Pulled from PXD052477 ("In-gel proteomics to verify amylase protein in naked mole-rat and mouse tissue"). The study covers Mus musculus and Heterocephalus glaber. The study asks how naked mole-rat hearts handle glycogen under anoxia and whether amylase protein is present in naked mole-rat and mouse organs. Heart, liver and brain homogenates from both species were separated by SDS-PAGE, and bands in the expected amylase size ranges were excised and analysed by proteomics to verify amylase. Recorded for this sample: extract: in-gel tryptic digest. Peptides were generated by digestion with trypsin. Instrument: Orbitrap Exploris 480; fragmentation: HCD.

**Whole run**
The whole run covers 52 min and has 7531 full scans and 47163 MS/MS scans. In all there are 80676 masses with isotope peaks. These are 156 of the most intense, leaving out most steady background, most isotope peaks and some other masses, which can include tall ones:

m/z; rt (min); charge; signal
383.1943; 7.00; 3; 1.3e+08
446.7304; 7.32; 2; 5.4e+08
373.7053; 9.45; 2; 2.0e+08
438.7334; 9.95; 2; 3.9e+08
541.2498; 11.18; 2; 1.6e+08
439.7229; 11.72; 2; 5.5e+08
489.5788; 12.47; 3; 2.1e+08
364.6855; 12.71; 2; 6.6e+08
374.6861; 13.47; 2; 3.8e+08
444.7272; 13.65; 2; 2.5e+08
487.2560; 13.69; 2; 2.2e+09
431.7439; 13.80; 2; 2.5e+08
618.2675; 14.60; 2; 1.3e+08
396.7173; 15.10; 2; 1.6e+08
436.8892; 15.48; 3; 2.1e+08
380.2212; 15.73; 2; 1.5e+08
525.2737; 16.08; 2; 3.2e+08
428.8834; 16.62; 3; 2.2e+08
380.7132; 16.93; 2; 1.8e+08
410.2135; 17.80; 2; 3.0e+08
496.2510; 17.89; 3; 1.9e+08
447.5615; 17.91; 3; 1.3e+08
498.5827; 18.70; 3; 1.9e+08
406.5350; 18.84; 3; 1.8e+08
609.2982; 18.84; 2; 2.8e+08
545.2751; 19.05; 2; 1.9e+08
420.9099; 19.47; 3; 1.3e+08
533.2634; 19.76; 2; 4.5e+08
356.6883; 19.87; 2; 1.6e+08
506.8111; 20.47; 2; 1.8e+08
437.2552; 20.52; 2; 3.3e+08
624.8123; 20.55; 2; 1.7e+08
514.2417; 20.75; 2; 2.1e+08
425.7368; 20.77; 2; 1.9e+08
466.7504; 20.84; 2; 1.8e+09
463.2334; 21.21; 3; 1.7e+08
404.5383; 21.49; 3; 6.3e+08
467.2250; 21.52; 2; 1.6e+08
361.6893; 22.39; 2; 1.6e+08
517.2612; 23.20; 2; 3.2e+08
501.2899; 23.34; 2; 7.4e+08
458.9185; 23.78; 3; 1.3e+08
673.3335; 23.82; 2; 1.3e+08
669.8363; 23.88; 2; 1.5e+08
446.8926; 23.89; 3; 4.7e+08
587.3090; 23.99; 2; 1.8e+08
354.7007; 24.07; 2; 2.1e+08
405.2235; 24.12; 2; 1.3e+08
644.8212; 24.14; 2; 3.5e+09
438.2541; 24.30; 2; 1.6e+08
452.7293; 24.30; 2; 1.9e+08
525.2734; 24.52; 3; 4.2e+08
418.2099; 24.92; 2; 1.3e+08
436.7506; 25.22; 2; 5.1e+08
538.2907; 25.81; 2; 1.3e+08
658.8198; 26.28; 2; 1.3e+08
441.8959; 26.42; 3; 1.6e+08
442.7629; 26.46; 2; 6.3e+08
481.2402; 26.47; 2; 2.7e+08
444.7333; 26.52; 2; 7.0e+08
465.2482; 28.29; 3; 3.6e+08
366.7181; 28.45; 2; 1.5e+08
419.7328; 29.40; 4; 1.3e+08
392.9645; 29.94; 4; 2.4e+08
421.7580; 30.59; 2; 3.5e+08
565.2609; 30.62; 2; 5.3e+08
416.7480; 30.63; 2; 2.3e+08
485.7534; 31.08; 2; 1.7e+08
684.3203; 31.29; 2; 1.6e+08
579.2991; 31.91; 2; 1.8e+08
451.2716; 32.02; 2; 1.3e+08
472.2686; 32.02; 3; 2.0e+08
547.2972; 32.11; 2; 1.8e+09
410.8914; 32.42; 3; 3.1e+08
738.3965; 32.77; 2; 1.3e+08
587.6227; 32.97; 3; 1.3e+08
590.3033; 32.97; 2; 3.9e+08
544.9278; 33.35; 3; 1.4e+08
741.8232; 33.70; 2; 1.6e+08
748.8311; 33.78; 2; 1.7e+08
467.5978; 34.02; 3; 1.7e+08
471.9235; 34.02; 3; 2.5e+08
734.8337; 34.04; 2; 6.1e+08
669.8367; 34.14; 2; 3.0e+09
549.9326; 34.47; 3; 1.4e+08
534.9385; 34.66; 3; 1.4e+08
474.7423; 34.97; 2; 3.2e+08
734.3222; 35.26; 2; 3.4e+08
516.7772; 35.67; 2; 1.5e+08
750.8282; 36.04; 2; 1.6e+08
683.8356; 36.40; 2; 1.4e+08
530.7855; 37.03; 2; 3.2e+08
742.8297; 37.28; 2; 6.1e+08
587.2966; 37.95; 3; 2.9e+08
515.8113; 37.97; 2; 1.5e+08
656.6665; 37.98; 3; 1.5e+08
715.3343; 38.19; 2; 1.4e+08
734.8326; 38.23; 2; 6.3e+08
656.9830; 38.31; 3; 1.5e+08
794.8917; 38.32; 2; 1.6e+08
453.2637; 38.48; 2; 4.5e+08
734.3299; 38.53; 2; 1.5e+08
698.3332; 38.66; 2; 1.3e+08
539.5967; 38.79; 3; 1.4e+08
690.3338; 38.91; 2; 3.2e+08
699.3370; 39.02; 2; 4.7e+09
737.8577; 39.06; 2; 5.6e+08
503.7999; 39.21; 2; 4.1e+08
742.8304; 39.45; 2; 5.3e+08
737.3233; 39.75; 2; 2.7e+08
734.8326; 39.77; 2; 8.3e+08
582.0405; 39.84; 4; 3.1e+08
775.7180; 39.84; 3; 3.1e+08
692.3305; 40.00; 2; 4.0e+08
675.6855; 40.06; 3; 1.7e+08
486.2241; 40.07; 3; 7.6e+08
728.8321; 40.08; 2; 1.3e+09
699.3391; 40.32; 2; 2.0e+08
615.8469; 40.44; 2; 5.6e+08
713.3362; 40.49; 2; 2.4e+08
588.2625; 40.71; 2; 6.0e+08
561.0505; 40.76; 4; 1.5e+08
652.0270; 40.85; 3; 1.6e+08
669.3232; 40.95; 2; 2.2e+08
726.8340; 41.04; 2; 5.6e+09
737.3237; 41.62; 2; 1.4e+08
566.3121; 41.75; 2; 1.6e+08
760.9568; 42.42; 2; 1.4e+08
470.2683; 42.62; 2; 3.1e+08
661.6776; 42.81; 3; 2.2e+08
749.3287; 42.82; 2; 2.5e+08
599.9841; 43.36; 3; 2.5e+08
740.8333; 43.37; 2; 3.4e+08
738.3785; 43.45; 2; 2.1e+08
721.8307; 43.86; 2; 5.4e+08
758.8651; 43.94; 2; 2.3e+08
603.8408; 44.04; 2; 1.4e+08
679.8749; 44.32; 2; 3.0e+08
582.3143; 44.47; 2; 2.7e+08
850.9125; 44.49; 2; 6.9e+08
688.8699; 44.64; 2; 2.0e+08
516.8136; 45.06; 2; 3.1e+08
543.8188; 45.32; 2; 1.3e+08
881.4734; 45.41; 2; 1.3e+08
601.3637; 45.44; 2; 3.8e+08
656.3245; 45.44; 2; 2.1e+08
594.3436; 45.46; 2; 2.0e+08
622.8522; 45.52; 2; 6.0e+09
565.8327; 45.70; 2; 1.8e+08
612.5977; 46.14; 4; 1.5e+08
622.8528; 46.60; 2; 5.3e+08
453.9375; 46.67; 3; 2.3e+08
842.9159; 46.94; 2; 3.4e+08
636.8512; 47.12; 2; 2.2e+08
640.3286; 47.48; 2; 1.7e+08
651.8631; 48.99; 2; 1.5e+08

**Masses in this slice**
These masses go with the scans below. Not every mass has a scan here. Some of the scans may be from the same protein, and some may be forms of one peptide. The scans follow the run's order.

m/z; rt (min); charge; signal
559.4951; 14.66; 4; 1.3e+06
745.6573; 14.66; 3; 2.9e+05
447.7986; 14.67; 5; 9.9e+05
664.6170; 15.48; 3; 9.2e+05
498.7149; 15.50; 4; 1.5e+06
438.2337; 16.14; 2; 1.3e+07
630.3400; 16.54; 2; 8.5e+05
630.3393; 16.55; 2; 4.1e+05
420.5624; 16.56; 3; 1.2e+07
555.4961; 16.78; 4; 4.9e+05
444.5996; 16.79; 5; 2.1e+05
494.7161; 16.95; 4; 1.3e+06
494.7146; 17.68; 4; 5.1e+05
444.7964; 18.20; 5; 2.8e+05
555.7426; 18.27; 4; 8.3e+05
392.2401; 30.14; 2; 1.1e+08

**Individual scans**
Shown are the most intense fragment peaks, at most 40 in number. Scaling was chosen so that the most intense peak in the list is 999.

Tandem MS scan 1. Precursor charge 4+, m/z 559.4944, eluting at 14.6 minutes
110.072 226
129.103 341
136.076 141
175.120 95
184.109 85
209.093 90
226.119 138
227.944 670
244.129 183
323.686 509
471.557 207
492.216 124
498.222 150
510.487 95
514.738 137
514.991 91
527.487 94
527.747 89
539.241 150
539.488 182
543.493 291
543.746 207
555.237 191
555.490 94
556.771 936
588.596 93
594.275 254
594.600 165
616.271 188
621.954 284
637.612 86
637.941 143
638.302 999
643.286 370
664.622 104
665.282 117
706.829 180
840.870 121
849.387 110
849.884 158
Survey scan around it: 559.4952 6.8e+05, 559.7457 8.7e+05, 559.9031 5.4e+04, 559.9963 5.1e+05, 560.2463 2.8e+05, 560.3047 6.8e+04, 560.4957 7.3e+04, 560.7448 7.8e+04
Leading candidate: DKM[+15.9949]M[+15.9949]NGNHYSYSESRVER, probability 0.90
From: Parkinson disease protein 7 homolog (Park7, G5C551, Heterocephalus glaber)
Annotation:
- immonium H, 110.072
- immonium Y, 136.076
- y1, 175.120
- b2-H2O, 226.119
- b2, 244.129
- y5 2+, 323.686
- y11 3+, 471.557
- prec-CH4SO 4+, 543.493
- prec-CH4SO 4+ 13C, 543.746
- prec-NH3 4+, 555.237
- prec-NH3 4+ 13C, 555.490
- y9 2+, 556.771
- y10 2+, 638.302
- y16 3+, 664.622
- y11 2+, 706.829
- y14-NH3 2+, 840.870
- y14 2+, 849.387
- y14 2+ 13C, 849.884

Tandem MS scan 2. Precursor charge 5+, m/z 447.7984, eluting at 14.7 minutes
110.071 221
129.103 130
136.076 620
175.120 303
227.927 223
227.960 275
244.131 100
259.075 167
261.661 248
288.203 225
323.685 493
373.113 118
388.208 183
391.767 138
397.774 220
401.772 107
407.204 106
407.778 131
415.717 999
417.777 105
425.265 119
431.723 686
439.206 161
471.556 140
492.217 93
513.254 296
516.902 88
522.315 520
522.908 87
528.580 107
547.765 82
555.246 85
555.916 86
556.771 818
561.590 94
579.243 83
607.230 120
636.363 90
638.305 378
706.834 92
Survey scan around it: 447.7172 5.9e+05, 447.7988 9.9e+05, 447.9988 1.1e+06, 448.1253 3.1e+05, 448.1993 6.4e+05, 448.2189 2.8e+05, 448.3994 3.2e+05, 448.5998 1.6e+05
The same neutral mass as scan 1, in a different charge state and at about the same time. Recurring here: that scan's b2, y1, y5 2+, y9 2+, y10 2+, y11 2+ and y11 3+.
Leading candidate: DKM[+15.9949]M[+15.9949]NGNHYSYSESRVER, probability 0.99
From: Parkinson disease protein 7 homolog (Park7, G5C551, Heterocephalus glaber)
Annotation:
- immonium H, 110.071
- immonium Y, 136.076
- y1, 175.120
- b2, 244.131
- y5 2+, 323.685
- y6 2+, 388.208
- y7 2+, 431.723
- y11 3+, 471.556
- y8 2+, 513.254
- y13 3+, 528.580
- y9-H2O 2+, 547.765
- y9 2+, 556.771
- y10 2+, 638.305
- y11 2+, 706.834

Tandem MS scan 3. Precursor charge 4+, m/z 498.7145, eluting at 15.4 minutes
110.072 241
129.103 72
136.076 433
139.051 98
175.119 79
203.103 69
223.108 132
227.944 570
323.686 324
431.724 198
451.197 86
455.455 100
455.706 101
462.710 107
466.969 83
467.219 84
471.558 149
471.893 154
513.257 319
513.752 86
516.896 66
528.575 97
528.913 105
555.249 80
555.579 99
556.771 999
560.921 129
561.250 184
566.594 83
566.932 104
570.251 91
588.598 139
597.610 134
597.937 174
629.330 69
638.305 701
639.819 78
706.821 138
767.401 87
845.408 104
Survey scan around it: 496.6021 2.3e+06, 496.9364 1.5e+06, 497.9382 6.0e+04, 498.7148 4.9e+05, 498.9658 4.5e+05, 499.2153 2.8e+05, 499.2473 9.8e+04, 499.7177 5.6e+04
Compared with scan 1, the neutral mass is about 243.12 Da lighter. Recurring here: scan 1's y1, y5 2+, y9 2+, y10 2+ and y11 3+.
Leading candidate: M[+15.9949]M[+15.9949]NGNHYSYSESRVER, probability 0.99
From: Parkinson disease protein 7 homolog (Park7, G5C551, Heterocephalus glaber)
Annotation:
- immonium H, 110.072
- immonium Y, 136.076
- y1, 175.119
- y5 2+, 323.686
- y7 2+, 431.724
- y11 3+, 471.558
- y11 3+ 13C, 471.893
- y8 2+, 513.257
- y13 3+, 528.575
- y13 3+ 13C, 528.913
- y9 2+, 556.771
- y14 3+, 566.594
- y14 3+ 13C, 566.932
- y5-NH3, 629.330
- y10 2+, 638.305
- y7-NH3, 845.408

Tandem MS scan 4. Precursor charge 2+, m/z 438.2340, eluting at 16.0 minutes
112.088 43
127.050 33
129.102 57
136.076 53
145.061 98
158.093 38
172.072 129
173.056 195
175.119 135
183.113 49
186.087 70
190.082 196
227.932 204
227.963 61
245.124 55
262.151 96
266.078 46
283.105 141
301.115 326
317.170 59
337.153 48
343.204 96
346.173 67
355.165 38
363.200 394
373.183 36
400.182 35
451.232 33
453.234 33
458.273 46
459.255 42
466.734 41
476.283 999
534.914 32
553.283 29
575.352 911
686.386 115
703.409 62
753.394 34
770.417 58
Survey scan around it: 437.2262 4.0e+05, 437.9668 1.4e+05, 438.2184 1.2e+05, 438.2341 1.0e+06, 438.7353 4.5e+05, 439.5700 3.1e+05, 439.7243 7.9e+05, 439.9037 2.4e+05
Leading candidate: DGQVLTSR, probability 0.99
From: Parkinson disease protein 7 homolog (Park7, G5C551, Heterocephalus glaber)
Annotation:
- immonium R-NH3, 112.088
- a2, 145.061
- y1-NH3, 158.093
- b2, 173.056
- y1, 175.119
- GQ internal, 186.087
- y2-NH3, 245.124
- y2, 262.151
- b3-H2O, 283.105
- b3, 301.115
- y6-H2O 2+, 343.204
- y3-NH3, 346.173
- y3, 363.200
- b4, 400.182
- y4-H2O, 458.273
- y4-NH3, 459.255
- y4, 476.283
- y5, 575.352
- y6-NH3, 686.386
- y6, 703.409

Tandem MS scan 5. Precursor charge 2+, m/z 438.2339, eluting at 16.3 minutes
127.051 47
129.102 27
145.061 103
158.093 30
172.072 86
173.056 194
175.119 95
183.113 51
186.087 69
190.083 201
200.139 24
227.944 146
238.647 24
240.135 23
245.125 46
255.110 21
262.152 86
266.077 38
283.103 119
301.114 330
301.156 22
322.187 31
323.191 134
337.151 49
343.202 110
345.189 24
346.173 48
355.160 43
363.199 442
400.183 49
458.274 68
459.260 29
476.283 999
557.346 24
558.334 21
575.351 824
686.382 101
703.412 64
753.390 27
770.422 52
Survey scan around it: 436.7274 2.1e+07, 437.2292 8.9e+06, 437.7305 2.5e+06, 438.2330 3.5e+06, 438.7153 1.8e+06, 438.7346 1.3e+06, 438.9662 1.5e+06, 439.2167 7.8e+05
Same precursor as scan 4 and at about the same time. Recurring here: that scan's b3, b4, y1, y2, y3, y4, y5 and y6.
Leading candidate: DGQVLTSR, probability 0.99
From: Parkinson disease protein 7 homolog (Park7, G5C551, Heterocephalus glaber)
Annotation:
- a2, 145.061
- y1-NH3, 158.093
- b2, 173.056
- y1, 175.119
- GQ internal, 186.087
- y4 2+, 238.647
- y2-NH3, 245.125
- y2, 262.152
- b3-H2O, 283.103
- b3, 301.114
- y6-H2O 2+, 343.202
- y3-H2O, 345.189
- y3-NH3, 346.173
- y3, 363.199
- b4, 400.183
- y4-H2O, 458.274
- y4-NH3, 459.260
- y4, 476.283
- y5-H2O, 557.346
- y5, 575.351
- y6-NH3, 686.382
- y6, 703.412

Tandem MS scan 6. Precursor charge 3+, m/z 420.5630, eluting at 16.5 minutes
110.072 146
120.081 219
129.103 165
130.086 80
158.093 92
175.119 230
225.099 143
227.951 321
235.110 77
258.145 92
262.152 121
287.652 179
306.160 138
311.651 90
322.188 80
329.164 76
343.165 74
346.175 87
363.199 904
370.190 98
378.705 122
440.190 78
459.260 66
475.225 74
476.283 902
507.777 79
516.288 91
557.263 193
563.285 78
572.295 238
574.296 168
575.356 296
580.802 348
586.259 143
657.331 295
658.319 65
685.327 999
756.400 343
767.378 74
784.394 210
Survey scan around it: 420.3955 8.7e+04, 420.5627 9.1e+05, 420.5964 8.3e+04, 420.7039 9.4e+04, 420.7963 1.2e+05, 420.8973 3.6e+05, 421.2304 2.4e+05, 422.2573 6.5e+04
Relative to scan 4, the neutral mass is about 384.21 Da heavier. The peaks in common include scan 4's y1, y2, y3, y4 and y5. Shifted by that mass: scan 4's b2 to 557.263 (b5 here), b3 to 685.327 (b6 here), b4 to 784.394 (b7 here).
Leading candidate: VERDGQVLTSR, probability 0.99
From: Parkinson disease protein 7 homolog (Park7, G5C551, Heterocephalus glaber)
Annotation:
- y1-NH3, 158.093
- y1, 175.119
- y2, 262.152
- b6 2+, 343.165
- y3-NH3, 346.175
- y3, 363.199
- y4-NH3, 459.260
- y4, 476.283
- y9-NH3 2+, 507.777
- y9 2+, 516.288
- b5, 557.263
- y10-NH3 2+, 572.295
- y5, 575.356
- y10 2+, 580.802
- a6, 657.331
- b6, 685.327
- a7, 756.400
- b7-NH3, 767.378
- b7, 784.394

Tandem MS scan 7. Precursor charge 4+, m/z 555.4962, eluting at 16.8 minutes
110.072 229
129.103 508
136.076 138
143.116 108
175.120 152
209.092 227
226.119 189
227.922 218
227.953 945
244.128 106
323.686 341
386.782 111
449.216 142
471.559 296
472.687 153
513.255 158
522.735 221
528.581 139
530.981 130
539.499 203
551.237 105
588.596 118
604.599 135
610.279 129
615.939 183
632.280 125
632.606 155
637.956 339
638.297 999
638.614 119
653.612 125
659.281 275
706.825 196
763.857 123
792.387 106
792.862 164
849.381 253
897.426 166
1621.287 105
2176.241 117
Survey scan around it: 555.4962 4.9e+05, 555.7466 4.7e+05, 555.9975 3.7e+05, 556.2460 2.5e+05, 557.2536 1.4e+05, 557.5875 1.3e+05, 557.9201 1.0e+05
Against scan 1, this peptide measures about 15.99 Da lighter. The peaks in common include that scan's b2, y1, y5 2+, y10 2+, y11 2+, y11 3+ and y14 2+. Shifted by that mass, divided by the ion's charge: that scan's y16 3+ to 659.281.
Leading candidate: DKMM[+15.9949]NGNHYSYSESRVER, probability 0.55 / DKM[+15.9949]MNGNHYSYSESRVER, probability 0.45
These differ only in where the modification sits.
From: Parkinson disease protein 7 homolog (Park7, G5C551, Heterocephalus glaber)
Annotation, assuming the first:
- immonium H, 110.072
- immonium Y, 136.076
- y1, 175.120
- b2-H2O, 226.119
- b2, 244.128
- y5 2+, 323.686
- y11 3+, 471.559
- b8 2+, 472.687
- y8 2+, 513.255
- y13 3+, 528.581
- prec-CH4SO 4+, 539.499
- prec-NH3 4+, 551.237
- y10 2+, 638.297
- y16 3+, 659.281
- y11 2+, 706.825
- y12 2+, 763.857
- y14 2+, 849.381

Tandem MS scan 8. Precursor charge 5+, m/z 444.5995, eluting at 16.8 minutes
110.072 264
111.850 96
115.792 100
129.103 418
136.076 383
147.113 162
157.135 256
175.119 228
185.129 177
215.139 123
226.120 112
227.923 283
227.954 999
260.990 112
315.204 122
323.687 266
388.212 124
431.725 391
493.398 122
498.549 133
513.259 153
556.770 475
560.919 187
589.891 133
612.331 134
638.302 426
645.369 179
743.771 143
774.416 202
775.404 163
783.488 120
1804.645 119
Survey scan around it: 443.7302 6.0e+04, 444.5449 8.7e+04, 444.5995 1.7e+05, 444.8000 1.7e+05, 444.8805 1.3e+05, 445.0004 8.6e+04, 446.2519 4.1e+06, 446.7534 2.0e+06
Leading candidate: DKM[+15.9949]MNGNHYSYSESRVER, probability 0.45 / DKMM[+15.9949]NGNHYSYSESRVER, probability 0.45
These differ only in where the modification sits.
From: Parkinson disease protein 7 homolog (Park7, G5C551, Heterocephalus glaber)
Annotation, assuming the first:
- immonium H, 110.072
- immonium Y, 136.076
- y1, 175.119
- b2-H2O, 226.120
- y5 2+, 323.687
- y6 2+, 388.212
- y7 2+, 431.725
- y8 2+, 513.259
- y9 2+, 556.770
- y10 2+, 638.302
- y6, 775.404

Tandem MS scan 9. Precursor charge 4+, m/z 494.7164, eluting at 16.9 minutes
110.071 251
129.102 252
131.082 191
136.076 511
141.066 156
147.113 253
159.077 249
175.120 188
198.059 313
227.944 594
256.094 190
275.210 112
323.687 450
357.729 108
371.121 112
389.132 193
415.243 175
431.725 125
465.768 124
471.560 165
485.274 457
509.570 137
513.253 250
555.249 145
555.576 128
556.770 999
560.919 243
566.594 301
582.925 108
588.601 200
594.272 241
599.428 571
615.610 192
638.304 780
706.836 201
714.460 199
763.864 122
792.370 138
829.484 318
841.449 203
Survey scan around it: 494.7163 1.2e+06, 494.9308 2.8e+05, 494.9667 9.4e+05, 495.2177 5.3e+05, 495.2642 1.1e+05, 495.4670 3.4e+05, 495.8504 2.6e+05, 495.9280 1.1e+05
Compared with scan 3, the neutral mass is about 15.99 Da lighter. Shared peaks include scan 3's y1, y5 2+, y7 2+, y8 2+, y9 2+, y10 2+, y11 3+ and y14 3+.
Leading candidate: M[+15.9949]MNGNHYSYSESRVER, probability 0.60 / MM[+15.9949]NGNHYSYSESRVER, probability 0.40
These differ only in where the modification sits.
From: Parkinson disease protein 7 homolog (Park7, G5C551, Heterocephalus glaber)
Annotation, assuming the first:
- immonium H, 110.071
- immonium Y, 136.076
- y1, 175.120
- y5 2+, 323.687
- y7 2+, 431.725
- y11 3+, 471.560
- y12 3+, 509.570
- y8 2+, 513.253
- y9 2+, 556.770
- y14 3+, 566.594
- y10 2+, 638.304
- y11 2+, 706.836
- y12 2+, 763.864
- y13 2+, 792.370

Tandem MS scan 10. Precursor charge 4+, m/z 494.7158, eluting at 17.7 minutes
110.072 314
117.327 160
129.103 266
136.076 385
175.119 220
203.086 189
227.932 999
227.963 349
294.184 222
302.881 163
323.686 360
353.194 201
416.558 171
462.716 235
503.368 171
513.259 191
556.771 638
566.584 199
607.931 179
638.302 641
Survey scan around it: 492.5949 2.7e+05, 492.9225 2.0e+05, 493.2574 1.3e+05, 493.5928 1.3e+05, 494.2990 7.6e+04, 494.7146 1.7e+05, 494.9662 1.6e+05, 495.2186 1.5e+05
Relative to scan 3, the neutral mass is about 15.99 Da lighter. Shared peaks include that scan's y1, y5 2+, y8 2+, y9 2+ and y10 2+.
Leading candidate: M[+15.9949]MNGNHYSYSESRVER, probability 0.55 / MM[+15.9949]NGNHYSYSESRVER, probability 0.35
These differ only in where the modification sits.
From: Parkinson disease protein 7 homolog (Park7, G5C551, Heterocephalus glaber)
Annotation, assuming the first:
- immonium H, 110.072
- immonium Y, 136.076
- y1, 175.119
- y5 2+, 323.686
- y8 2+, 513.259
- y9 2+, 556.771
- y10 2+, 638.302

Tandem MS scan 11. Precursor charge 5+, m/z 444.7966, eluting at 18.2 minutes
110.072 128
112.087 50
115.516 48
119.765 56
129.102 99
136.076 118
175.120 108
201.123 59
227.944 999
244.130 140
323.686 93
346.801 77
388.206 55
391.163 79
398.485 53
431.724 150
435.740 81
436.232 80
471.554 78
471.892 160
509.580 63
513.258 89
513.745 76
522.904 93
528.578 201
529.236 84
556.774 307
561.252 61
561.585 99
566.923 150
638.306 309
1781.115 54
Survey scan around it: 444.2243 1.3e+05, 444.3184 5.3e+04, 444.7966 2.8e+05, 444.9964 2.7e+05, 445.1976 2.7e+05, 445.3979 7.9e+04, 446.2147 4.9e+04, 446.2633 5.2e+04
Against scan 1, the neutral mass is about 15.00 Da lighter. The peaks in common include that scan's b2, y1, y5 2+, y9 2+, y10 2+ and y11 3+.
Leading candidate: DKM[+15.9949]MN[+0.9840]GNHYSYSESRVER, probability 0.70 / DKM[+15.9949]MNGN[+0.9840]HYSYSESRVER, probability 0.15
From: Parkinson disease protein 7 homolog (Park7, G5C551, Heterocephalus glaber)
Annotation, assuming the first:
- immonium H, 110.072
- immonium R-NH3, 112.087
- immonium Y, 136.076
- y1, 175.120
- b2, 244.130
- y5 2+, 323.686
- y6 2+, 388.206
- b3, 391.163
- y7 2+, 431.724
- y11 3+, 471.554
- y12 3+, 509.580
- y8 2+, 513.258
- y13 3+, 528.578
- y9 2+, 556.774
- y14 3+, 566.923
- y10 2+, 638.306

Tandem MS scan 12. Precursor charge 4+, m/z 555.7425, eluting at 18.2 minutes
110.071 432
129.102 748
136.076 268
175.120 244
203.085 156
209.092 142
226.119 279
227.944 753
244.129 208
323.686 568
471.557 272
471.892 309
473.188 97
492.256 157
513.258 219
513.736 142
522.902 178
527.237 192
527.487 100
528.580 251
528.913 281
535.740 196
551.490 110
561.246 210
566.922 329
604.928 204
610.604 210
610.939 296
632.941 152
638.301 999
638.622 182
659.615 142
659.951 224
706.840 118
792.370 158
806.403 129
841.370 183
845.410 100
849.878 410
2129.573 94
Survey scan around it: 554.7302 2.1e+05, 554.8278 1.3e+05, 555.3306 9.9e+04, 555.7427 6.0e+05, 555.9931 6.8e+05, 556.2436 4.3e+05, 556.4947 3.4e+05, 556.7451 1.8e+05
Against scan 1, this peptide measures about 15.01 Da lighter. The peaks in common include that scan's b2, y1, y5 2+, y10 2+, y11 2+ and y11 3+. Shifted by that mass, divided by the ion's charge: scan 1's y16 3+ to 659.615.
Leading candidate: DKMM[+15.9949]N[+0.9840]GNHYSYSESRVER, probability 0.55 / DKM[+15.9949]MN[+0.9840]GNHYSYSESRVER, probability 0.35
These differ only in where the modification sits.
From: Parkinson disease protein 7 homolog (Park7, G5C551, Heterocephalus glaber)
Annotation, assuming the first:
- immonium H, 110.071
- immonium Y, 136.076
- y1, 175.120
- b2-H2O, 226.119
- b2, 244.129
- y5 2+, 323.686
- y11 3+, 471.557
- y11 3+ 13C, 471.892
- b8 2+, 473.188
- y8 2+, 513.258
- y13 3+, 528.580
- y13 3+ 13C, 528.913
- prec-NH3 4+, 551.490
- y14 3+, 566.922
- y10 2+, 638.301
- y16 3+, 659.615
- y16 3+ 13C, 659.951
- y11 2+, 706.840
- y13 2+, 792.370
- y14-NH3 2+, 841.370
- y7-NH3, 845.410
- y14 2+, 849.878

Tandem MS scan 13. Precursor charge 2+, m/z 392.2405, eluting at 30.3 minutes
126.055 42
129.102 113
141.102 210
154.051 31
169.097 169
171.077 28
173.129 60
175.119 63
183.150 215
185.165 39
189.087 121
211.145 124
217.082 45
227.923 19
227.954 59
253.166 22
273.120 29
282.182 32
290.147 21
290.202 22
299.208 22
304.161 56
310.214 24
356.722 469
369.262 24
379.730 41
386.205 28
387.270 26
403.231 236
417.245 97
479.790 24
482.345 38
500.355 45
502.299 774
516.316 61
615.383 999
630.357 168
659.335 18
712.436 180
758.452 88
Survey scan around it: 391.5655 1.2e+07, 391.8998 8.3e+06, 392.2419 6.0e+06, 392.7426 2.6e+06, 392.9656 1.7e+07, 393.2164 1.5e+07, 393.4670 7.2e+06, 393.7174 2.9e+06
Leading candidate: APLVLRD, probability 0.99
From: Parkinson disease protein 7 homolog (Park7, G5C551, Heterocephalus glaber)
Annotation:
- a2, 141.102
- b2, 169.097
- PL-CO internal, 183.150
- PL internal, 211.145
- y2-NH3, 273.120
- b3, 282.182
- y2, 290.147
- PLV internal, 310.214
- y6 2+, 356.722
- VLR internal, 369.262
- y3-NH3, 386.205
- y3, 403.231
- LVLR internal, 482.345
- y4, 502.299
- y5, 615.383
- y6, 712.436

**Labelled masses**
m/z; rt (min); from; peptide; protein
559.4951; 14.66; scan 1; DKM[+15.9949]M[+15.9949]NGNHYSYSESRVER; Park7
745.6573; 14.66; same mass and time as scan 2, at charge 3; DKM[+15.9949]M[+15.9949]NGNHYSYSESRVER; Park7
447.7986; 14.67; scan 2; DKM[+15.9949]M[+15.9949]NGNHYSYSESRVER; Park7
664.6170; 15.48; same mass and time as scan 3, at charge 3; M[+15.9949]M[+15.9949]NGNHYSYSESRVER; Park7
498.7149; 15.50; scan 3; M[+15.9949]M[+15.9949]NGNHYSYSESRVER; Park7
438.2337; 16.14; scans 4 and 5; DGQVLTSR; Park7
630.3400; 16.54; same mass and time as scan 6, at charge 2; VERDGQVLTSR; Park7
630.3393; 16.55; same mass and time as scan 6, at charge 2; VERDGQVLTSR; Park7
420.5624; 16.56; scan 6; VERDGQVLTSR; Park7
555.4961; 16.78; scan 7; DKMM[+15.9949]NGNHYSYSESRVER (site uncertain); Park7
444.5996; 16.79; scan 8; DKM[+15.9949]MNGNHYSYSESRVER (site uncertain); Park7
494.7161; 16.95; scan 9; M[+15.9949]MNGNHYSYSESRVER (site uncertain); Park7
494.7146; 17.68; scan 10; M[+15.9949]MNGNHYSYSESRVER (site uncertain); Park7
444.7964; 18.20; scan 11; DKM[+15.9949]MN[+0.9840]GNHYSYSESRVER (uncertain); Park7
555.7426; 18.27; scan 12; DKMM[+15.9949]N[+0.9840]GNHYSYSESRVER (site uncertain); Park7
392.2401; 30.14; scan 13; APLVLRD; Park7

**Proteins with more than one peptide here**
- Scans 1, 2, 3, 4, 5, 6, 7, 8, 9, 10, 11, 12 and 13: 5 peptides of Parkinson disease protein 7 homolog (Park7, G5C551, Heterocephalus glaber). These scans cover residues 131-156 and 183-189 of its 189 residues.